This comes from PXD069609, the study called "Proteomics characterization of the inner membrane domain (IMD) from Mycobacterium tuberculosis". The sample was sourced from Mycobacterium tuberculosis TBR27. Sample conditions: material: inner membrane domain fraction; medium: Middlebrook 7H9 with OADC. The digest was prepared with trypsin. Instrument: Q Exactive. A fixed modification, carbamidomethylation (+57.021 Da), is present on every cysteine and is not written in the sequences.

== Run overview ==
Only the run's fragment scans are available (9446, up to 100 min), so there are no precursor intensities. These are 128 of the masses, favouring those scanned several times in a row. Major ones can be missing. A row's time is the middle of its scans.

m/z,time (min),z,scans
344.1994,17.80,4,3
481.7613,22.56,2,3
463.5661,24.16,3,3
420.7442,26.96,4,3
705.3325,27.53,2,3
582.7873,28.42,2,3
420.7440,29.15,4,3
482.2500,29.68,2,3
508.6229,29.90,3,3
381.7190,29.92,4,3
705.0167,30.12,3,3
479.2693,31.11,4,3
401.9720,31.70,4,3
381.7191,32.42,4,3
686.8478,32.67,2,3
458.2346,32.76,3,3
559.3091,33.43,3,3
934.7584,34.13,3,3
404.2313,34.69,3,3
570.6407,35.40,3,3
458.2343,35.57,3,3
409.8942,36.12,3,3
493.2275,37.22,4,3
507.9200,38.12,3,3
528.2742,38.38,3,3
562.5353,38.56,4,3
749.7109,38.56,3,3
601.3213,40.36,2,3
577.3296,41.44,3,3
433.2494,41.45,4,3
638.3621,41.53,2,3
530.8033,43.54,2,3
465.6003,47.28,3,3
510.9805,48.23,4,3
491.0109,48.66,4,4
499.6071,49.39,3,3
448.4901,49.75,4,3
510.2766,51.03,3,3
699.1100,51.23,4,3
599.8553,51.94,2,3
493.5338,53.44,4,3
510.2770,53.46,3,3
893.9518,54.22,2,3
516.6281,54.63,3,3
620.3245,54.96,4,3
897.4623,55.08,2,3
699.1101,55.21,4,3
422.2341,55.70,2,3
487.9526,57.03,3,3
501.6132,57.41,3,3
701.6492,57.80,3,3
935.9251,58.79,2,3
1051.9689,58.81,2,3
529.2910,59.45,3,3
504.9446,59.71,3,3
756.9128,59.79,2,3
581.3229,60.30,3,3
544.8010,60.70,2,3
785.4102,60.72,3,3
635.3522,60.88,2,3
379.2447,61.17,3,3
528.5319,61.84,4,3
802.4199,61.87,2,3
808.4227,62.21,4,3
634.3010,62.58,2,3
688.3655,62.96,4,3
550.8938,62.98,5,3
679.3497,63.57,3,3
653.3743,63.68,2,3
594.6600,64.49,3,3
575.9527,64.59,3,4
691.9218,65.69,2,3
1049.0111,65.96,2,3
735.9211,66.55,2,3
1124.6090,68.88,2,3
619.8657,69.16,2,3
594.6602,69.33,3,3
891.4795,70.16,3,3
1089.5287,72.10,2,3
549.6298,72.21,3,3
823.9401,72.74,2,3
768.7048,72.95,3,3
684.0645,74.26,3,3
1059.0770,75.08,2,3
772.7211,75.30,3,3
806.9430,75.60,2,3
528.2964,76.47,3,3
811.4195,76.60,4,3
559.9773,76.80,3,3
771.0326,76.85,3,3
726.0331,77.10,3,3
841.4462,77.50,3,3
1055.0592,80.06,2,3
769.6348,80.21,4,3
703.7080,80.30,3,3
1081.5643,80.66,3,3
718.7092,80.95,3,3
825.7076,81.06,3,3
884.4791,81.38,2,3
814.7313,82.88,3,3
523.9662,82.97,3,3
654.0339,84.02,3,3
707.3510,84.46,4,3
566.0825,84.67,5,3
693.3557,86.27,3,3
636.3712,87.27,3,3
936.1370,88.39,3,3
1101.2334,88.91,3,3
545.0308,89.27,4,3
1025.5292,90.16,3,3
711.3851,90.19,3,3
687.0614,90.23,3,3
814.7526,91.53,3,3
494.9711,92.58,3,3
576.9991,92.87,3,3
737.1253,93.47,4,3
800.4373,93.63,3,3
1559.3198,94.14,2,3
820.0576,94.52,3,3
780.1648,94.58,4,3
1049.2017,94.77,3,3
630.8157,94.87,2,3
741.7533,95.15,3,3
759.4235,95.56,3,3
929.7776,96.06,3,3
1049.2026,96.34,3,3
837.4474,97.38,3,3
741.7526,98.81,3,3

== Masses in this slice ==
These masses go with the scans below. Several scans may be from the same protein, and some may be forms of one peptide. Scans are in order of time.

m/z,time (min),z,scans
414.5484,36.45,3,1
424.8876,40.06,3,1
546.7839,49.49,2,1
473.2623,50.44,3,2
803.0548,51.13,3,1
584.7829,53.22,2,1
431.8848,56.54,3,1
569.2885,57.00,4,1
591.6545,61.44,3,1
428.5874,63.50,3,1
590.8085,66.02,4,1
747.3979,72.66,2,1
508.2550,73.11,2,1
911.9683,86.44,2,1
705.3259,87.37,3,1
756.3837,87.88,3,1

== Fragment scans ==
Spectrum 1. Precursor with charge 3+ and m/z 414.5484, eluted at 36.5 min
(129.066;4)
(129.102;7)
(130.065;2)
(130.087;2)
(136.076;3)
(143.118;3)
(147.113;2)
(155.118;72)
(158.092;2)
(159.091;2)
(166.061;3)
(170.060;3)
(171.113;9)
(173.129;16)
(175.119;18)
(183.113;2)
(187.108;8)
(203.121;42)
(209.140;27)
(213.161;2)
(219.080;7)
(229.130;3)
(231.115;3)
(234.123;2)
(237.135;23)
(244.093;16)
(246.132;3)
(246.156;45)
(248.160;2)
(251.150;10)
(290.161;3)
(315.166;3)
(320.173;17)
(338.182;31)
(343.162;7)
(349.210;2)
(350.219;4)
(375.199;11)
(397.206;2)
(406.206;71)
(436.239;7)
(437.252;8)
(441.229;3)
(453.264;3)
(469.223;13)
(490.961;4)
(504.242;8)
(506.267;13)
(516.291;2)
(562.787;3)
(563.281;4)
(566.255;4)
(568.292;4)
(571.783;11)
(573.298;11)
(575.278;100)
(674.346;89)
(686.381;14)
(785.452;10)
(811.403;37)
Best hit: VMSIHVAEEAR
Chance of being right: 99%
Fragment matches:
(129.066;4) ?
(129.102;7) ?
(130.065;2) ?
(130.087;2) ?
(136.076;3) ?
(143.118;3) ?
(147.113;2) ?
(155.118;72) ?
(158.092;2) y(1)-NH3
(159.091;2) ?
(166.061;3) ?
(170.060;3) ?
(171.113;9) ?
(173.129;16) ?
(175.119;18) y(1)
(183.113;2) ?
(187.108;8) ?
(203.121;42) a(2)
(209.140;27) internal HV-CO
(213.161;2) ?
(219.080;7) internal MS
(229.130;3) y(2)-NH3
(231.115;3) b(2)
(234.123;2) ?
(237.135;23) internal HV
(244.093;16) ?
(246.132;3) ?
(246.156;45) y(2)
(248.160;2) ?
(251.150;10) internal IH
(290.161;3) ?
(315.166;3) ?
(320.173;17) internal SIH-H2O
(338.182;31) internal SIH
(343.162;7) ?
(349.210;2) ?
(350.219;4) internal IHV
(375.199;11) y(3)
(397.206;2) y(7)-H2O^2
(406.206;71) y(7)^2
(436.239;7) ?
(437.252;8) internal SIHV
(441.229;3) ?
(453.264;3) ?
(469.223;13) internal MSIH
(490.961;4) ?
(504.242;8) y(4)
(506.267;13) y(9)^2
(516.291;2) ?
(562.787;3) ?
(563.281;4) ?
(566.255;4) ?
(568.292;4) b(5)
(571.783;11) y(10)^2
(573.298;11) ?
(575.278;100) y(5)
(674.346;89) y(6)
(686.381;14) ?
(785.452;10) ?
(811.403;37) y(7)
Probably co-isolated: LGADVVLHSTTK/3 at m/z 414.23, with 147.113 -> y(1); 171.113 -> b(2); 248.160 -> y(2); 349.210 -> y(3); 436.239 -> y(4); 573.298 -> y(5); 686.381 -> y(6); 785.452 -> y(7)

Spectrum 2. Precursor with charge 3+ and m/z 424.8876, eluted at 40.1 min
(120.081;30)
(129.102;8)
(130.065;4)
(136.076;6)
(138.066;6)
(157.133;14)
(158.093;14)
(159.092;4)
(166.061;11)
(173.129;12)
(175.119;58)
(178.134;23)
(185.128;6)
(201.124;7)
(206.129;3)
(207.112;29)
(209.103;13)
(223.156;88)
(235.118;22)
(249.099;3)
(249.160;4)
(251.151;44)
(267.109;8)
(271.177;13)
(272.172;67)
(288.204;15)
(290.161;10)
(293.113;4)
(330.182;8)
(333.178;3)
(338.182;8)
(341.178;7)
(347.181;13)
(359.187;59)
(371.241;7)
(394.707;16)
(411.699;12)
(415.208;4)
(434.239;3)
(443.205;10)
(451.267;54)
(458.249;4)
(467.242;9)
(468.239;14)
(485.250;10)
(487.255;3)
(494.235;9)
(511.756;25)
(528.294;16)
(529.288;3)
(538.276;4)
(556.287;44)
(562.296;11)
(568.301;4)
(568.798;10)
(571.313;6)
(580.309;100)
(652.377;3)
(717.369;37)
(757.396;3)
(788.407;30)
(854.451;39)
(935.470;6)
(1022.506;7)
Best hit: HISFAHEYLR
Chance of being right: 99%
Fragment matches:
(120.081;30) imm. F
(129.102;8) ?
(130.065;4) ?
(136.076;6) imm. Y
(138.066;6) ?
(157.133;14) ?
(158.093;14) y(1)-NH3
(159.092;4) ?
(166.061;11) ?
(173.129;12) internal IS-CO
(175.119;58) y(1)
(178.134;23) ?
(185.128;6) ?
(201.124;7) internal IS
(206.129;3) ?
(207.112;29) ?
(209.103;13) internal AH
(223.156;88) a(2)
(235.118;22) ?
(249.099;3) internal HE-H2O
(249.160;4) ?
(251.151;44) b(2)
(267.109;8) internal HE
(271.177;13) y(2)-NH3
(272.172;67) ?
(288.204;15) y(2)
(290.161;10) ?
(293.113;4) internal EY
(330.182;8) ?
(333.178;3) ?
(338.182;8) b(3)
(341.178;7) ?
(347.181;13) b(6)^2
(359.187;59) y(5)^2
(371.241;7) ?
(394.707;16) y(6)^2
(411.699;12) b(7)^2
(415.208;4) ?
(434.239;3) y(3)-NH3
(443.205;10) internal SFAH
(451.267;54) y(3)
(458.249;4) ?
(467.242;9) b(4)-H2O
(468.239;14) y(7)^2
(485.250;10) b(4)
(487.255;3) ?
(494.235;9) ?
(511.756;25) y(8)^2
(528.294;16) a(5)
(529.288;3) ?
(538.276;4) b(5)-H2O
(556.287;44) b(5)
(562.296;11) y(4)-H2O
(568.301;4) y(9)^2
(568.798;10) ?
(571.313;6) ?
(580.309;100) y(4)
(652.377;3) ?
(717.369;37) y(5)
(757.396;3) ?
(788.407;30) y(6)
(854.451;39) ?
(935.470;6) y(7)
(1022.506;7) y(8)

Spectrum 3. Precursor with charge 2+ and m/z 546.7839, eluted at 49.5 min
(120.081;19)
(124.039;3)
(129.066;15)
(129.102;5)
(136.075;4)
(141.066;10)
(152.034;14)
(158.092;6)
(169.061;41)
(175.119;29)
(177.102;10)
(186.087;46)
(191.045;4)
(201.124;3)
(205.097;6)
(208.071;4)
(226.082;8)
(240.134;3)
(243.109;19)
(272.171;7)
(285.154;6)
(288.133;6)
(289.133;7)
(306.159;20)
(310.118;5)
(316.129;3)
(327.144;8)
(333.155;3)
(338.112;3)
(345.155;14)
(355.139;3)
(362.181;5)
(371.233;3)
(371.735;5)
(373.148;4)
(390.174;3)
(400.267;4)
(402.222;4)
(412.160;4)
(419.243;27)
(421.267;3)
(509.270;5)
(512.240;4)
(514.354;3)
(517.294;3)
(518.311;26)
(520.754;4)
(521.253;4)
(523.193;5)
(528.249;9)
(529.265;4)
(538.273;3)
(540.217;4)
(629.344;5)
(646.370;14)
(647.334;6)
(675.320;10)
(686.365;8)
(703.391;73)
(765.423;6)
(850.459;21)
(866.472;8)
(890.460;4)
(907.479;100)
Best hit: GQGFGQVLMR
Chance of being right: 99%
Fragment matches:
(120.081;19) imm. F
(124.039;3) ?
(129.066;15) ?
(129.102;5) ?
(136.075;4) ?
(141.066;10) ?
(152.034;14) ?
(158.092;6) a(2)
(169.061;41) b(2)-NH3
(175.119;29) y(1)
(177.102;10) internal GF-CO
(186.087;46) b(2)
(191.045;4) ?
(201.124;3) ?
(205.097;6) internal GF
(208.071;4) ?
(226.082;8) b(3)-NH3
(240.134;3) ?
(243.109;19) b(3)
(272.171;7) ?
(285.154;6) internal GQV
(288.133;6) ?
(289.133;7) y(2)-NH3
(306.159;20) y(2)
(310.118;5) ?
(316.129;3) ?
(327.144;8) ?
(333.155;3) internal QGF
(338.112;3) ?
(345.155;14) ?
(355.139;3) ?
(362.181;5) a(4)
(371.233;3) ?
(371.735;5) ?
(373.148;4) b(4)-NH3
(390.174;3) b(4)
(400.267;4) ?
(402.222;4) ?
(412.160;4) ?
(419.243;27) y(3)
(421.267;3) ?
(509.270;5) ?
(512.240;4) ?
(514.354;3) ?
(517.294;3) ?
(518.311;26) y(4)
(520.754;4) ?
(521.253;4) ?
(523.193;5) ?
(528.249;9) ?
(529.265;4) ?
(538.273;3) precursor-NH3^2
(540.217;4) ?
(629.344;5) y(5)-NH3
(646.370;14) y(5)
(647.334;6) ?
(675.320;10) ?
(686.365;8) y(6)-NH3
(703.391;73) y(6)
(765.423;6) ?
(850.459;21) y(7)
(866.472;8) ?
(890.460;4) y(8)-NH3
(907.479;100) y(8)

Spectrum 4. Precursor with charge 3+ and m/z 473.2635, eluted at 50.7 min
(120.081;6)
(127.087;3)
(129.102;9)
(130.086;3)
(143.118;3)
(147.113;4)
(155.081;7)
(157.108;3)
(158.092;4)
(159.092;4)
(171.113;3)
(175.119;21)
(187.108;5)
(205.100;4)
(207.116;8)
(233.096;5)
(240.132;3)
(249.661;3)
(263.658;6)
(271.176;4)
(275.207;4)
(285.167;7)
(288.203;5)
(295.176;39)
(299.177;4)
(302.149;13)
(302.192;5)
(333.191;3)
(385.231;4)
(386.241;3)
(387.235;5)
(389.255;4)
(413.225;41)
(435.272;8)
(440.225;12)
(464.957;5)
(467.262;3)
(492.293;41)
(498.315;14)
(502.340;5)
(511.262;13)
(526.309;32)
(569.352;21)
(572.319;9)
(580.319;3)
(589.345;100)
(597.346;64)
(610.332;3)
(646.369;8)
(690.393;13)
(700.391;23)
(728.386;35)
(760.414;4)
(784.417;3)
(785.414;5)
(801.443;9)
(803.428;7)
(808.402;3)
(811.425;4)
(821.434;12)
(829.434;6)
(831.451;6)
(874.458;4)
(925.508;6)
Best hit: RQQLAMTPGFLR
Chance of being right: 99%
Fragment matches:
(120.081;6) imm. F
(127.087;3) internal PG-CO
(129.102;9) ?
(130.086;3) ?
(143.118;3) ?
(147.113;4) ?
(155.081;7) internal PG
(157.108;3) y(1)-H2O
(158.092;4) y(1)-NH3
(159.092;4) ?
(171.113;3) ?
(175.119;21) y(1)
(187.108;5) ?
(205.100;4) internal GF
(207.116;8) b(3)^2
(233.096;5) internal MT
(240.132;3) ?
(249.661;3) ?
(263.658;6) b(4)^2
(271.176;4) y(2)-NH3
(275.207;4) ?
(285.167;7) b(2)
(288.203;5) y(2)
(295.176;39) y(5)^2
(299.177;4) b(5)^2
(302.149;13) internal PGF
(302.192;5) ?
(333.191;3) ?
(385.231;4) a(3)
(386.241;3) ?
(387.235;5) ?
(389.255;4) ?
(413.225;41) b(3)
(435.272;8) y(3)
(440.225;12) ?
(464.957;5) ?
(467.262;3) precursor-H2O^3
(492.293;41) y(4)
(498.315;14) a(4)
(502.340;5) ?
(511.262;13) ?
(526.309;32) b(4)
(569.352;21) a(5)
(572.319;9) y(5)-NH3
(580.319;3) b(5)-NH3
(589.345;100) y(5)
(597.346;64) b(5)
(610.332;3) ?
(646.369;8) ?
(690.393;13) y(6)
(700.391;23) a(6)
(728.386;35) b(6)
(760.414;4) ?
(784.417;3) ?
(785.414;5) ?
(801.443;9) a(7)
(803.428;7) y(7)-H2O
(808.402;3) ?
(811.425;4) b(7)-H2O
(821.434;12) y(7)
(829.434;6) b(7)
(831.451;6) ?
(874.458;4) y(8)-H2O
(925.508;6) ?

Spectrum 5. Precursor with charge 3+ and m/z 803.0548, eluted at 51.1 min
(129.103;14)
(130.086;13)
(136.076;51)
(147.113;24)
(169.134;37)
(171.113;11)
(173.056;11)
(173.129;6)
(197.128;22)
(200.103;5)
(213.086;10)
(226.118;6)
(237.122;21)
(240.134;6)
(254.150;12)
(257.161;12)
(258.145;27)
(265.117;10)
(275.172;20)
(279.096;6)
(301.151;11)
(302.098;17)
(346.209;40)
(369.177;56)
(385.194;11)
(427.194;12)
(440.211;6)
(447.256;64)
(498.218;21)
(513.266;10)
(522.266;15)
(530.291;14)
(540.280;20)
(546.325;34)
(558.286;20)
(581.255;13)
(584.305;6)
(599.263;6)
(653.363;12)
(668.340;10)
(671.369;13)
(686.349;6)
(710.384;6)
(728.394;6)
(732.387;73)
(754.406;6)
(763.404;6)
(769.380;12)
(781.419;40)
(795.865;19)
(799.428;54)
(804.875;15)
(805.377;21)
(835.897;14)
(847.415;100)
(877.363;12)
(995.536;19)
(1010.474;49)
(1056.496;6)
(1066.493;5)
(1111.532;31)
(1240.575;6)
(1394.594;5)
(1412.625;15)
Best hit: LGSSGGVLGAPVGDETYDGEVTAQK
Chance of being right: 99%
Fragment matches:
(129.103;14) y(1)-H2O
(130.086;13) y(1)-NH3
(136.076;51) imm. Y
(147.113;24) y(1)
(169.134;37) internal PV-CO
(171.113;11) b(2)
(173.056;11) internal GD
(173.129;6) ?
(197.128;22) internal PV
(200.103;5) internal AQ
(213.086;10) ?
(226.118;6) internal GAP
(237.122;21) internal TY-CO
(240.134;6) b(3)-H2O
(254.150;12) internal PVG
(257.161;12) y(2)-H2O
(258.145;27) b(3)
(265.117;10) internal TY
(275.172;20) y(2)
(279.096;6) internal YD
(301.151;11) internal TAQ
(302.098;17) internal GDE
(346.209;40) y(3)
(369.177;56) internal PVGD
(385.194;11) ?
(427.194;12) ?
(440.211;6) ?
(447.256;64) y(4)
(498.218;21) internal PVGDE
(513.266;10) ?
(522.266;15) ?
(530.291;14) a(7)
(540.280;20) b(7)-H2O
(546.325;34) y(5)
(558.286;20) b(7)
(581.255;13) ?
(584.305;6) ?
(599.263;6) internal PVGDET
(653.363;12) b(8)-H2O
(668.340;10) ?
(671.369;13) b(8)
(686.349;6) ?
(710.384;6) b(9)-H2O
(728.394;6) b(9)
(732.387;73) y(7)
(754.406;6) ?
(763.404;6) ?
(769.380;12) ?
(781.419;40) b(10)-H2O
(795.865;19) y(15)-H2O^2
(799.428;54) b(10)
(804.875;15) y(15)^2
(805.377;21) y(15)^2+i
(835.897;14) ?
(847.415;100) y(8)
(877.363;12) ?
(995.536;19) ?
(1010.474;49) y(9)
(1056.496;6) ?
(1066.493;5) ?
(1111.532;31) y(10)
(1240.575;6) y(11)
(1394.594;5) y(13)-H2O
(1412.625;15) y(13)

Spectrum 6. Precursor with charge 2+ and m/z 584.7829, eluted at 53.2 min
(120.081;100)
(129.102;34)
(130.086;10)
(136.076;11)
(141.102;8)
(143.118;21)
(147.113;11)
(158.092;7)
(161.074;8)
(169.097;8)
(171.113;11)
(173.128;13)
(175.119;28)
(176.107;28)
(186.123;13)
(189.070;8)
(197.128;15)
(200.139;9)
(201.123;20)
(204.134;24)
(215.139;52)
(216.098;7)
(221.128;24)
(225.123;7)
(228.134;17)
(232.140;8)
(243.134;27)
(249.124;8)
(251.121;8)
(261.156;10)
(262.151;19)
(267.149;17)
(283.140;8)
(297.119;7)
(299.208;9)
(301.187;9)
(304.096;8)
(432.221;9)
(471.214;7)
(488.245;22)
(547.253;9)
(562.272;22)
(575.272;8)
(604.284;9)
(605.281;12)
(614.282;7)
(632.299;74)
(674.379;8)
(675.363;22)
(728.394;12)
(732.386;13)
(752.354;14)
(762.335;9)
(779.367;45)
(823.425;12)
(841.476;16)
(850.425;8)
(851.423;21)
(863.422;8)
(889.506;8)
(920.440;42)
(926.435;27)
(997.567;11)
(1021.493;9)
Best hit: ELFFGSPESR
Chance of being right: 99%
Fragment matches:
(120.081;100) imm. F
(129.102;34) ?
(130.086;10) ?
(136.076;11) ?
(141.102;8) ?
(143.118;21) ?
(147.113;11) ?
(158.092;7) y(1)-NH3
(161.074;8) ?
(169.097;8) ?
(171.113;11) ?
(173.128;13) ?
(175.119;28) y(1)
(176.107;28) ?
(186.123;13) ?
(189.070;8) ?
(197.128;15) ?
(200.139;9) ?
(201.123;20) ?
(204.134;24) ?
(215.139;52) a(2)
(216.098;7) ?
(221.128;24) ?
(225.123;7) b(2)-H2O
(228.134;17) ?
(232.140;8) ?
(243.134;27) b(2)
(249.124;8) ?
(251.121;8) ?
(261.156;10) internal LF
(262.151;19) y(2)
(267.149;17) ?
(283.140;8) ?
(297.119;7) ?
(299.208;9) ?
(301.187;9) ?
(304.096;8) ?
(432.221;9) ?
(471.214;7) y(4)-NH3
(488.245;22) y(4)
(547.253;9) ?
(562.272;22) ?
(575.272;8) y(5)
(604.284;9) ?
(605.281;12) ?
(614.282;7) y(6)-H2O
(632.299;74) y(6)
(674.379;8) ?
(675.363;22) ?
(728.394;12) ?
(732.386;13) ?
(752.354;14) ?
(762.335;9) y(7)-NH3
(779.367;45) y(7)
(823.425;12) ?
(841.476;16) ?
(850.425;8) ?
(851.423;21) ?
(863.422;8) ?
(889.506;8) ?
(920.440;42) ?
(926.435;27) y(8)
(997.567;11) ?
(1021.493;9) ?

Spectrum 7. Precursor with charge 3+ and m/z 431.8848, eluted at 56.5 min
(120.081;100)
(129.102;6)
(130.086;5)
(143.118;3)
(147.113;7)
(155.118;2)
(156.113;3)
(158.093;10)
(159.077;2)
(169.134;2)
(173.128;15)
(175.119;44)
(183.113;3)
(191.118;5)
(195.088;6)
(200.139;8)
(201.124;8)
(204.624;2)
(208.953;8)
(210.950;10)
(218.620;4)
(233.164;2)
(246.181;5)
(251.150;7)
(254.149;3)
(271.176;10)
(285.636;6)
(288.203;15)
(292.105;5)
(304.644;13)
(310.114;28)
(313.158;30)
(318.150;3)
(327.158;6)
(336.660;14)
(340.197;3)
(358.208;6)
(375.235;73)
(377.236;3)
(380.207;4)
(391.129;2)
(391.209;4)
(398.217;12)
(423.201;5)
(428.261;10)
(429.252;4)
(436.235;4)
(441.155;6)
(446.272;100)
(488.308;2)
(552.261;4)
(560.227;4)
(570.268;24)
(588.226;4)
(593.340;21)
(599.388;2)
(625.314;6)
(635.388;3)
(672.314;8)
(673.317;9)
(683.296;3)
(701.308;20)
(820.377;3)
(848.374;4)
Best hit: FLHGDMFASLR
Chance of being right: 99%
Fragment matches:
(120.081;100) imm. F
(129.102;6) ?
(130.086;5) ?
(143.118;3) ?
(147.113;7) ?
(155.118;2) ?
(156.113;3) ?
(158.093;10) y(1)-NH3
(159.077;2) internal AS
(169.134;2) ?
(173.128;15) internal SL-CO
(175.119;44) y(1)
(183.113;3) internal SL-H2O
(191.118;5) ?
(195.088;6) internal HG
(200.139;8) ?
(201.124;8) internal SL
(204.624;2) ?
(208.953;8) ?
(210.950;10) ?
(218.620;4) ?
(233.164;2) a(2)
(246.181;5) ?
(251.150;7) internal LH
(254.149;3) ?
(271.176;10) y(2)-NH3
(285.636;6) b(5)^2
(288.203;15) y(2)
(292.105;5) ?
(304.644;13) ?
(310.114;28) internal HGD
(313.158;30) ?
(318.150;3) ?
(327.158;6) ?
(336.660;14) ?
(340.197;3) ?
(358.208;6) y(3)-NH3
(375.235;73) y(3)
(377.236;3) ?
(380.207;4) b(3)-H2O
(391.129;2) ?
(391.209;4) ?
(398.217;12) b(3)
(423.201;5) internal LHGD
(428.261;10) y(4)-H2O
(429.252;4) ?
(436.235;4) ?
(441.155;6) internal HGDM
(446.272;100) y(4)
(488.308;2) ?
(552.261;4) b(5)-H2O
(560.227;4) ?
(570.268;24) b(5)
(588.226;4) ?
(593.340;21) y(5)
(599.388;2) ?
(625.314;6) ?
(635.388;3) ?
(672.314;8) ?
(673.317;9) a(6)
(683.296;3) b(6)-H2O
(701.308;20) b(6)
(820.377;3) a(7)
(848.374;4) b(7)

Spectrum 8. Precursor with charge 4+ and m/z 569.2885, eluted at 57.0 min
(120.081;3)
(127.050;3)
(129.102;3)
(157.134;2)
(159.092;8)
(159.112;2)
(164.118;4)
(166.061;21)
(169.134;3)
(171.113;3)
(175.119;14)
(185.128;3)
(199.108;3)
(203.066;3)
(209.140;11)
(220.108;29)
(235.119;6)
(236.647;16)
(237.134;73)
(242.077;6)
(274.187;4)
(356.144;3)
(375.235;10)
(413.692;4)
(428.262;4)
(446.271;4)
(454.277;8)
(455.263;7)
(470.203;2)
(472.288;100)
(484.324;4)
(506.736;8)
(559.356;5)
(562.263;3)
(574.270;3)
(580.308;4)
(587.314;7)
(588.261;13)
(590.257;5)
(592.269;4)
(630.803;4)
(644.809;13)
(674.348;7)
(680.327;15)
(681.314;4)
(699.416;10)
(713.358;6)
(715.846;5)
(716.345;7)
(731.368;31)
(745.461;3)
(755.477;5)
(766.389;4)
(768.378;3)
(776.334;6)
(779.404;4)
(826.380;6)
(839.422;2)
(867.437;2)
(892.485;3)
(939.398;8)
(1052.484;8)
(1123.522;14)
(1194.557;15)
Best hit: VHPEEPHWYLAAIGSDPTVR
Chance of being right: 99%
Fragment matches:
(120.081;3) ?
(127.050;3) ?
(129.102;3) ?
(157.134;2) ?
(159.092;8) imm. W
(159.112;2) ?
(164.118;4) ?
(166.061;21) ?
(169.134;3) ?
(171.113;3) internal IG
(175.119;14) y(1)
(185.128;3) ?
(199.108;3) internal PT
(203.066;3) internal SD
(209.140;11) a(2)
(220.108;29) ?
(235.119;6) internal HP
(236.647;16) y(4)^2
(237.134;73) b(2)
(242.077;6) ?
(274.187;4) y(2)
(356.144;3) internal PEE
(375.235;10) y(3)
(413.692;4) b(7)^2
(428.262;4) ?
(446.271;4) ?
(454.277;8) y(4)-H2O
(455.263;7) y(4)-NH3
(470.203;2) ?
(472.288;100) y(4)
(484.324;4) ?
(506.736;8) b(8)^2
(559.356;5) ?
(562.263;3) ?
(574.270;3) ?
(580.308;4) ?
(587.314;7) y(5)
(588.261;13) b(9)^2
(590.257;5) internal PEEPH
(592.269;4) b(5)
(630.803;4) ?
(644.809;13) b(10)^2
(674.348;7) y(6)
(680.327;15) b(11)^2
(681.314;4) ?
(699.416;10) ?
(713.358;6) y(7)-H2O
(715.846;5) b(12)^2
(716.345;7) b(12)^2+i
(731.368;31) y(7)
(745.461;3) ?
(755.477;5) ?
(766.389;4) ?
(768.378;3) internal PHWYLA
(776.334;6) internal PEEPHW
(779.404;4) ?
(826.380;6) b(7)
(839.422;2) ?
(867.437;2) ?
(892.485;3) ?
(939.398;8) ?
(1052.484;8) ?
(1123.522;14) ?
(1194.557;15) ?
Probably co-isolated: IAQHISELIGGTPLVR/3 at m/z 568.67, with 185.128 -> b(2); 484.324 -> y(4); 699.416 -> y(7); 779.404 -> b(7); 892.485 -> b(8)

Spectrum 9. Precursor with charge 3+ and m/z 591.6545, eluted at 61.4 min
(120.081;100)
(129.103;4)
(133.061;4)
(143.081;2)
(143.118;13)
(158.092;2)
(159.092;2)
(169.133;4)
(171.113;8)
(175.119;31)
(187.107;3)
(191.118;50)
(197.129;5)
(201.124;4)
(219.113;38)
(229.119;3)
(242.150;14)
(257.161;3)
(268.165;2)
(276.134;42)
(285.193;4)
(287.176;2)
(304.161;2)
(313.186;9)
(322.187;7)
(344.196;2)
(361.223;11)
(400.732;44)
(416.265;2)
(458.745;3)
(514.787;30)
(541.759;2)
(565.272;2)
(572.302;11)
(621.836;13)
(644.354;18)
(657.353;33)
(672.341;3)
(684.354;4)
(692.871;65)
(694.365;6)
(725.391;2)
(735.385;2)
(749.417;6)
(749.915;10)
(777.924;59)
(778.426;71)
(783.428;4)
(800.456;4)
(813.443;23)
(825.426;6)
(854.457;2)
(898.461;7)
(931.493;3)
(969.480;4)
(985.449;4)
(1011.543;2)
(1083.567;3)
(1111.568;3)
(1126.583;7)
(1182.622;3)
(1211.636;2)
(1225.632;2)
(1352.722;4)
Best hit: FAGLAAVDLDRPMAAVR
Chance of being right: 99%
Fragment matches:
(120.081;100) imm. F
(129.103;4) ?
(133.061;4) ?
(143.081;2) internal AA
(143.118;13) internal GL-CO
(158.092;2) y(1)-NH3
(159.092;2) ?
(169.133;4) ?
(171.113;8) internal GL
(175.119;31) y(1)
(187.107;3) ?
(191.118;50) a(2)
(197.129;5) ?
(201.124;4) internal DL-CO
(219.113;38) b(2)
(229.119;3) internal DL
(242.150;14) internal AGL
(257.161;3) y(2)-NH3
(268.165;2) ?
(276.134;42) b(3)
(285.193;4) ?
(287.176;2) ?
(304.161;2) ?
(313.186;9) internal AGLA
(322.187;7) ?
(344.196;2) ?
(361.223;11) ?
(400.732;44) y(7)^2
(416.265;2) y(4)
(458.745;3) ?
(514.787;30) y(9)^2
(541.759;2) ?
(565.272;2) ?
(572.302;11) y(10)^2
(621.836;13) y(11)^2
(644.354;18) y(6)
(657.353;33) y(12)^2
(672.341;3) ?
(684.354;4) y(13)-NH3^2
(692.871;65) y(13)^2
(694.365;6) ?
(725.391;2) ?
(735.385;2) ?
(749.417;6) y(14)^2
(749.915;10) y(14)^2+i
(777.924;59) y(15)^2
(778.426;71) y(15)^2+i
(783.428;4) y(7)-NH3
(800.456;4) y(7)
(813.443;23) y(16)^2
(825.426;6) ?
(854.457;2) ?
(898.461;7) y(8)-NH3
(931.493;3) ?
(969.480;4) ?
(985.449;4) ?
(1011.543;2) y(9)-NH3
(1083.567;3) ?
(1111.568;3) ?
(1126.583;7) ?
(1182.622;3) ?
(1211.636;2) ?
(1225.632;2) y(11)-NH3
(1352.722;4) ?

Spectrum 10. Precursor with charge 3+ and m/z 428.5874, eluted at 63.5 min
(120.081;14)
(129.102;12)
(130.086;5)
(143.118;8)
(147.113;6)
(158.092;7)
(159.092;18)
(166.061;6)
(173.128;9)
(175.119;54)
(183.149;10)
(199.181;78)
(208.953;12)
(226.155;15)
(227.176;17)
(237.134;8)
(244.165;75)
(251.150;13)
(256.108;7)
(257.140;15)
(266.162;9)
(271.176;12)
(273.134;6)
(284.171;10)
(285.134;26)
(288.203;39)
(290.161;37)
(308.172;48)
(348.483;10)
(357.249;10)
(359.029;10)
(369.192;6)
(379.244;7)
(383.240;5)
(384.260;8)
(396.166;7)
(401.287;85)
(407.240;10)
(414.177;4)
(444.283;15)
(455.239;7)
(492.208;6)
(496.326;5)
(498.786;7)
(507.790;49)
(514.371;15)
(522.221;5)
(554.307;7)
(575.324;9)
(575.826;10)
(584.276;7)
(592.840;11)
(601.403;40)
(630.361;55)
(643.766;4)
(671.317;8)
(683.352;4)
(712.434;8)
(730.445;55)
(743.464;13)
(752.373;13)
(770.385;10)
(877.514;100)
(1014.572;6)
Best hit: VGLHFESILIR
Chance of being right: 99%
Fragment matches:
(120.081;14) imm. F
(129.102;12) a(2)
(130.086;5) ?
(143.118;8) ?
(147.113;6) ?
(158.092;7) y(1)-NH3
(159.092;18) ?
(166.061;6) ?
(173.128;9) ?
(175.119;54) y(1)
(183.149;10) ?
(199.181;78) internal IL-CO
(208.953;12) ?
(226.155;15) ?
(227.176;17) internal IL
(237.134;8) ?
(244.165;75) ?
(251.150;13) internal LH
(256.108;7) ?
(257.140;15) internal HF-CO
(266.162;9) ?
(271.176;12) y(2)-NH3
(273.134;6) ?
(284.171;10) ?
(285.134;26) internal HF
(288.203;39) y(2)
(290.161;37) ?
(308.172;48) internal GLH
(348.483;10) ?
(357.249;10) ?
(359.029;10) ?
(369.192;6) ?
(379.244;7) a(4)
(383.240;5) ?
(384.260;8) y(3)-NH3
(396.166;7) internal HFE-H2O
(401.287;85) y(3)
(407.240;10) b(4)
(414.177;4) internal HFE
(444.283;15) ?
(455.239;7) internal GLHF
(492.208;6) ?
(496.326;5) ?
(498.786;7) ?
(507.790;49) y(8)^2
(514.371;15) y(4)
(522.221;5) ?
(554.307;7) b(5)
(575.324;9) ?
(575.826;10) ?
(584.276;7) ?
(592.840;11) y(10)^2
(601.403;40) y(5)
(630.361;55) ?
(643.766;4) ?
(671.317;8) ?
(683.352;4) b(6)
(712.434;8) y(6)-H2O
(730.445;55) y(6)
(743.464;13) ?
(752.373;13) b(7)-H2O
(770.385;10) b(7)
(877.514;100) y(7)
(1014.572;6) y(8)

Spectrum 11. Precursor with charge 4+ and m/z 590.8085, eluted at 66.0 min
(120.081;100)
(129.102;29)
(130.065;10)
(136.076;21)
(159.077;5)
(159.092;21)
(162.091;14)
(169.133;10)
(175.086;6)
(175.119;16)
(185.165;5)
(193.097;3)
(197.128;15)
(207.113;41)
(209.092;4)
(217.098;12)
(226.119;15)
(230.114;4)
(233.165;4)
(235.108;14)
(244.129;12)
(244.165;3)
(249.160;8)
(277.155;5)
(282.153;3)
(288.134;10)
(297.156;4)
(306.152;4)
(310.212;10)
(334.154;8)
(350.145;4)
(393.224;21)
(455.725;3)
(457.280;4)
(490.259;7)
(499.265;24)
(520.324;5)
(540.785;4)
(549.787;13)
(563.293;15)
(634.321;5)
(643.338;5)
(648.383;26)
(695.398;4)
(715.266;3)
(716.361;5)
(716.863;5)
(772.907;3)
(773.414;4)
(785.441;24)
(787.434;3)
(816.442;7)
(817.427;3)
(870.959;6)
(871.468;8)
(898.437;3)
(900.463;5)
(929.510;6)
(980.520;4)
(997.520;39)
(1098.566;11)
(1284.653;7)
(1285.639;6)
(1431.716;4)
Best hit: FSAADKPVIFWTPDHGAFVVR
Chance of being right: 99%
Fragment matches:
(120.081;100) imm. F
(129.102;29) ?
(130.065;10) ?
(136.076;21) ?
(159.077;5) internal SA
(159.092;21) imm. W
(162.091;14) ?
(169.133;10) internal PV-CO
(175.086;6) ?
(175.119;16) y(1)
(185.165;5) ?
(193.097;3) ?
(197.128;15) internal PV
(207.113;41) a(2)
(209.092;4) ?
(217.098;12) b(2)-H2O
(226.119;15) ?
(230.114;4) internal SAA
(233.165;4) ?
(235.108;14) b(2)
(244.129;12) internal DK
(244.165;3) ?
(249.160;8) ?
(277.155;5) ?
(282.153;3) ?
(288.134;10) b(3)-H2O
(297.156;4) ?
(306.152;4) ?
(310.212;10) internal PVI
(334.154;8) internal FW
(350.145;4) internal PDH
(393.224;21) y(7)^2
(455.725;3) ?
(457.280;4) internal PVIF
(490.259;7) y(9)-H2O^2
(499.265;24) y(9)^2
(520.324;5) y(4)
(540.785;4) y(10)-H2O^2
(549.787;13) y(10)^2
(563.293;15) ?
(634.321;5) y(11)-NH3^2
(643.338;5) ?
(648.383;26) y(6)
(695.398;4) ?
(715.266;3) ?
(716.361;5) y(12)^2
(716.863;5) y(12)^2+i
(772.907;3) y(13)^2
(773.414;4) y(13)^2+i
(785.441;24) y(7)
(787.434;3) ?
(816.442;7) ?
(817.427;3) ?
(870.959;6) y(15)^2
(871.468;8) y(15)^2+i
(898.437;3) ?
(900.463;5) y(8)
(929.510;6) b(9)
(980.520;4) ?
(997.520;39) y(9)
(1098.566;11) y(10)
(1284.653;7) y(11)
(1285.639;6) y(11)+i
(1431.716;4) y(12)

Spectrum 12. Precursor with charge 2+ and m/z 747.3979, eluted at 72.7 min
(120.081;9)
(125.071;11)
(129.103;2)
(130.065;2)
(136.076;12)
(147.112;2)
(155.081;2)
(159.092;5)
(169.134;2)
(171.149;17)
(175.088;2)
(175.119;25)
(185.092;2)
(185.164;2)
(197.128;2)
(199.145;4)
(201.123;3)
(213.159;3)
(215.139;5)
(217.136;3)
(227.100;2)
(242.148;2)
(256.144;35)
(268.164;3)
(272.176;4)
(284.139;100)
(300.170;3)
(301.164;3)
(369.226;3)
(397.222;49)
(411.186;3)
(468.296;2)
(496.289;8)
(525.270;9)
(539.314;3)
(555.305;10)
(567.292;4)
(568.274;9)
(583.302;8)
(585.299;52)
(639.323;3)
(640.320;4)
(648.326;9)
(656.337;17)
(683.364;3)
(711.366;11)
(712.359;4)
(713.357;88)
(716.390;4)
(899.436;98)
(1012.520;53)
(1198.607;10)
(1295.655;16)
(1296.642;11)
Best hit: VVPWLWGAPPTDR
Chance of being right: 99%
Fragment matches:
(120.081;9) ?
(125.071;11) ?
(129.103;2) ?
(130.065;2) ?
(136.076;12) ?
(147.112;2) ?
(155.081;2) ?
(159.092;5) imm. W
(169.134;2) internal VP-CO
(171.149;17) a(2)
(175.088;2) ?
(175.119;25) y(1)
(185.092;2) ?
(185.164;2) ?
(197.128;2) internal VP
(199.145;4) b(2)
(201.123;3) ?
(213.159;3) ?
(215.139;5) ?
(217.136;3) ?
(227.100;2) ?
(242.148;2) ?
(256.144;35) internal PW-CO
(268.164;3) ?
(272.176;4) internal WL-CO
(284.139;100) internal PW
(300.170;3) internal WL
(301.164;3) ?
(369.226;3) ?
(397.222;49) internal PWL
(411.186;3) internal PPTD
(468.296;2) ?
(496.289;8) internal VPWL
(525.270;9) ?
(539.314;3) ?
(555.305;10) ?
(567.292;4) y(5)-H2O
(568.274;9) y(5)-NH3
(583.302;8) internal PWLW
(585.299;52) y(5)
(639.323;3) ?
(640.320;4) internal PWLWG
(648.326;9) y(11)^2
(656.337;17) y(6)
(683.364;3) ?
(711.366;11) internal PWLWGA
(712.359;4) internal PWLWGA+i
(713.357;88) y(7)
(716.390;4) ?
(899.436;98) y(8)
(1012.520;53) y(9)
(1198.607;10) y(10)
(1295.655;16) y(11)
(1296.642;11) y(11)+i

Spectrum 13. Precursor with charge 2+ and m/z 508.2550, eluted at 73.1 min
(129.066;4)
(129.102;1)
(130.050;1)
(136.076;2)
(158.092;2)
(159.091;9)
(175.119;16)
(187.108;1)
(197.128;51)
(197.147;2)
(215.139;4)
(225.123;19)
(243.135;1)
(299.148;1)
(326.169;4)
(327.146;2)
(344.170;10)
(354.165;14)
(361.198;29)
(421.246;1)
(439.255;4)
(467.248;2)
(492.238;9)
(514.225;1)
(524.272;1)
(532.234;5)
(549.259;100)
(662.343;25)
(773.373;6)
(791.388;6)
Best hit: [-17.0265]-QIEIGMWR
Chance of being right: 99%
Fragment matches:
(129.066;4) ?
(129.102;1) ?
(130.050;1) ?
(136.076;2) ?
(158.092;2) y(1)-NH3
(159.091;9) imm. W
(175.119;16) y(1)
(187.108;1) ?
(197.128;51) a(2)
(197.147;2) ?
(215.139;4) internal IE-CO
(225.123;19) b(2)
(243.135;1) internal IE
(299.148;1) ?
(326.169;4) a(3)
(327.146;2) ?
(344.170;10) y(2)-NH3
(354.165;14) b(3)
(361.198;29) y(2)
(421.246;1) ?
(439.255;4) a(4)
(467.248;2) b(4)
(492.238;9) y(3)
(514.225;1) ?
(524.272;1) b(5)
(532.234;5) y(4)-NH3
(549.259;100) y(4)
(662.343;25) y(5)
(773.373;6) y(6)-H2O
(791.388;6) y(6)

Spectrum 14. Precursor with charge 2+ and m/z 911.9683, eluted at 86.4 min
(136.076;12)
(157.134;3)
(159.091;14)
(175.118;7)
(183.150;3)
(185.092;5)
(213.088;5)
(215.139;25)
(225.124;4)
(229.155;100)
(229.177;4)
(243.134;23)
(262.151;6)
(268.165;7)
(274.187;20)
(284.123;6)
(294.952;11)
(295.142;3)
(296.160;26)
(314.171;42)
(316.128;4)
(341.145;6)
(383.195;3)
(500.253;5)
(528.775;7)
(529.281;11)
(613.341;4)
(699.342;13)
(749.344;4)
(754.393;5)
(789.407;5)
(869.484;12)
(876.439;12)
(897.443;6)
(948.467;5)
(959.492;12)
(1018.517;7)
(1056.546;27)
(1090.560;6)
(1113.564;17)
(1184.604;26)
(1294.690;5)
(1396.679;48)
Best hit: EIALPDAGPPLWAMWR
Chance of being right: 99%
Fragment matches:
(136.076;12) ?
(157.134;3) ?
(159.091;14) imm. W
(175.118;7) y(1)
(183.150;3) ?
(185.092;5) internal PD-CO
(213.088;5) internal PD
(215.139;25) a(2)
(225.124;4) b(2)-H2O
(229.155;100) ?
(229.177;4) ?
(243.134;23) b(2)
(262.151;6) ?
(268.165;7) ?
(274.187;20) ?
(284.123;6) internal PDA
(294.952;11) ?
(295.142;3) ?
(296.160;26) b(3)-H2O
(314.171;42) b(3)
(316.128;4) ?
(341.145;6) internal PDAG
(383.195;3) ?
(500.253;5) ?
(528.775;7) y(8)^2
(529.281;11) ?
(613.341;4) ?
(699.342;13) ?
(749.344;4) ?
(754.393;5) ?
(789.407;5) ?
(869.484;12) ?
(876.439;12) ?
(897.443;6) ?
(948.467;5) ?
(959.492;12) y(7)
(1018.517;7) ?
(1056.546;27) y(8)
(1090.560;6) ?
(1113.564;17) y(9)
(1184.604;26) y(10)
(1294.690;5) ?
(1396.679;48) y(12)

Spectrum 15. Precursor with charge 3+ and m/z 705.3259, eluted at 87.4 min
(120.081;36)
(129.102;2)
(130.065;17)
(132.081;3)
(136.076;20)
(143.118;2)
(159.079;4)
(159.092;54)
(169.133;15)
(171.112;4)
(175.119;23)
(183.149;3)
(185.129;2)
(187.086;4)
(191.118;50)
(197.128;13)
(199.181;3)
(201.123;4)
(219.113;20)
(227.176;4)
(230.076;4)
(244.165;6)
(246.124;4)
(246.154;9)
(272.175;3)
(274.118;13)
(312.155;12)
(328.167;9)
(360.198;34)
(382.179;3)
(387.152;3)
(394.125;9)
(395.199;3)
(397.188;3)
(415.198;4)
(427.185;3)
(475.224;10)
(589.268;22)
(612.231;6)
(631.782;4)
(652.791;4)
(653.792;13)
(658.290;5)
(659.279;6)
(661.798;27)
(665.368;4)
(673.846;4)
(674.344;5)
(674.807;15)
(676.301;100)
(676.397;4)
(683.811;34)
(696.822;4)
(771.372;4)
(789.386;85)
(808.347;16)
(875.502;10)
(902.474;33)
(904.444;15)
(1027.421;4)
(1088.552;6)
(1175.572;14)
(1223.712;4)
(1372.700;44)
Best hit: AFYDDPVMSWLLSNDNAR
Chance of being right: 99%
Fragment matches:
(120.081;36) imm. F
(129.102;2) ?
(130.065;17) ?
(132.081;3) ?
(136.076;20) imm. Y
(143.118;2) ?
(159.079;4) ?
(159.092;54) imm. W
(169.133;15) internal PV-CO
(171.112;4) ?
(175.119;23) y(1)
(183.149;3) ?
(185.129;2) ?
(187.086;4) ?
(191.118;50) a(2)
(197.128;13) internal PV
(199.181;3) internal LL-CO
(201.123;4) internal LS
(219.113;20) b(2)
(227.176;4) internal LL
(230.076;4) internal ND
(244.165;6) ?
(246.124;4) internal SW-CO
(246.154;9) y(2)
(272.175;3) ?
(274.118;13) internal SW
(312.155;12) internal DPV
(328.167;9) internal PVM
(360.198;34) y(3)
(382.179;3) b(3)
(387.152;3) ?
(394.125;9) internal YDD
(395.199;3) y(7)^2
(397.188;3) ?
(415.198;4) internal PVMS
(427.185;3) internal DDPV
(475.224;10) y(4)
(589.268;22) y(5)
(612.231;6) b(5)
(631.782;4) ?
(652.791;4) ?
(653.792;13) ?
(658.290;5) y(6)-H2O
(659.279;6) y(6)-NH3
(661.798;27) ?
(665.368;4) ?
(673.846;4) ?
(674.344;5) ?
(674.807;15) ?
(676.301;100) y(6)
(676.397;4) ?
(683.811;34) ?
(696.822;4) ?
(771.372;4) y(7)-H2O
(789.386;85) y(7)
(808.347;16) b(7)
(875.502;10) ?
(902.474;33) y(8)
(904.444;15) ?
(1027.421;4) ?
(1088.552;6) y(9)
(1175.572;14) y(10)
(1223.712;4) ?
(1372.700;44) ?

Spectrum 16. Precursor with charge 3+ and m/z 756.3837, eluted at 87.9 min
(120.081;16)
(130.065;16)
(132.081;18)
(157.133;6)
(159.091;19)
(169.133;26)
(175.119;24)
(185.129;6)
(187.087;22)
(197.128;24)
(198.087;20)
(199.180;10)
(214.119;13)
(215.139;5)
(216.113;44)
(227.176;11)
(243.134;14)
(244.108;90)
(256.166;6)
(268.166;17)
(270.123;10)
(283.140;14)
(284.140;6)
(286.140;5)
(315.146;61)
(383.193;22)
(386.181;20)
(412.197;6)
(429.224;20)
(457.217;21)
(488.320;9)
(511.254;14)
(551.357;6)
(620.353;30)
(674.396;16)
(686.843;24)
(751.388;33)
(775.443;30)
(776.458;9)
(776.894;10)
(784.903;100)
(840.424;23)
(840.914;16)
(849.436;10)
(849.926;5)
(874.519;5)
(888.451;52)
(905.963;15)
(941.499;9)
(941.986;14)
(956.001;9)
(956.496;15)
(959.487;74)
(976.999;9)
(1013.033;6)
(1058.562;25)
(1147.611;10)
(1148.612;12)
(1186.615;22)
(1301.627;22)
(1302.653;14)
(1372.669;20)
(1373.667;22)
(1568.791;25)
Best hit: GWAAALEPVADQVAHMGQFLR
Chance of being right: 99%
Fragment matches:
(120.081;16) imm. F
(130.065;16) ?
(132.081;18) ?
(157.133;6) internal AL-CO
(159.091;19) imm. W
(169.133;26) internal PV-CO
(175.119;24) y(1)
(185.129;6) internal AL
(187.087;22) ?
(197.128;24) internal PV
(198.087;20) ?
(199.180;10) ?
(214.119;13) internal AAA
(215.139;5) internal LE-CO
(216.113;44) a(2)
(227.176;11) ?
(243.134;14) internal LE
(244.108;90) b(2)
(256.166;6) internal AAL
(268.166;17) internal PVA
(270.123;10) ?
(283.140;14) ?
(284.140;6) ?
(286.140;5) internal VAD
(315.146;61) b(3)
(383.193;22) internal PVAD
(386.181;20) b(4)
(412.197;6) ?
(429.224;20) a(5)
(457.217;21) b(5)
(488.320;9) ?
(511.254;14) internal PVADQ
(551.357;6) ?
(620.353;30) y(5)
(674.396;16) ?
(686.843;24) y(12)^2
(751.388;33) y(6)
(775.443;30) ?
(776.458;9) ?
(776.894;10) ?
(784.903;100) y(14)^2
(840.424;23) y(15)-H2O^2
(840.914;16) y(15)-NH3^2
(849.436;10) y(15)^2
(849.926;5) y(15)^2+i
(874.519;5) ?
(888.451;52) y(7)
(905.963;15) y(16)^2
(941.499;9) y(17)^2
(941.986;14) y(17)^2+i
(956.001;9) ?
(956.496;15) ?
(959.487;74) y(8)
(976.999;9) y(18)^2
(1013.033;6) ?
(1058.562;25) y(9)
(1147.611;10) ?
(1148.612;12) ?
(1186.615;22) y(10)
(1301.627;22) y(11)
(1302.653;14) ?
(1372.669;20) y(12)
(1373.667;22) y(12)+i
(1568.791;25) y(14)

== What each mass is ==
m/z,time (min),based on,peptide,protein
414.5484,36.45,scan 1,VMSIHVAEEAR,Rv0885 (or a close relative)
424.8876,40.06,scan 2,HISFAHEYLR,Rv0885 (or a close relative)
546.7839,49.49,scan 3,GQGFGQVLMR,Acetyltransferase (A0A045JWE7)
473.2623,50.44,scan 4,RQQLAMTPGFLR,Acetyltransferase (A0A045JWE7)
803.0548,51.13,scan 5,LGSSGGVLGAPVGDETYDGEVTAQK,Transmembrane alanine and glycine rich protein (A0A655IQZ8)
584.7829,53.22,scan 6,ELFFGSPESR,Rv0885 (or a close relative)
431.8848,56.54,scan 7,FLHGDMFASLR,Amidohydrolase (A0A045I2A1)
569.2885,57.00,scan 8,VHPEEPHWYLAAIGSDPTVR,Acetyltransferase (A0A045JWE7)
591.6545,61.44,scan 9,FAGLAAVDLDRPMAAVR,Amidohydrolase (A0A045I2A1)
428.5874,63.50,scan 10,VGLHFESILIR,Rv0885 (or a close relative)
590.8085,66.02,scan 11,FSAADKPVIFWTPDHGAFVVR,Transmembrane alanine and glycine rich protein (A0A655IQZ8)
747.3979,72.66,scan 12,VVPWLWGAPPTDR,Amidohydrolase (A0A045I2A1)
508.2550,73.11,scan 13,[-17.0265]-QIEIGMWR,Rv0885 (or a close relative)
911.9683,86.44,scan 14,EIALPDAGPPLWAMWR,Acetyltransferase (A0A045JWE7)
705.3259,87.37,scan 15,AFYDDPVMSWLLSNDNAR,Acetyltransferase (A0A045JWE7)
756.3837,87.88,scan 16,GWAAALEPVADQVAHMGQFLR,ung

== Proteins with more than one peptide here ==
- Scans 1, 2, 6, 10 and 13: 5 peptides of Uncharacterized protein Rv0885 (Rv0885, P9WKQ5). These scans cover residues 82-89, 96-106, 207-227 and 276-285 of its 340 residues. Each could also come from a close relative.
- Scans 3, 4, 8, 14 and 15: 5 peptides of Acetyltransferase (yjaB_1, A0A045JWE7). These scans cover residues 23-40, 88-99, 118-147 and 183-198 of its 201 residues.
- Scans 5 and 11: 2 peptides of Transmembrane alanine and glycine rich protein (ERS007720_01611, A0A655IQZ8). These scans cover residues 163-187 and 315-335 of its 699 residues.
- Scans 7, 9 and 12: 3 peptides of Amidohydrolase (A4S10_03675, A0A045I2A1). These scans cover residues 14-24, 83-99 and 114-126 of its 278 residues.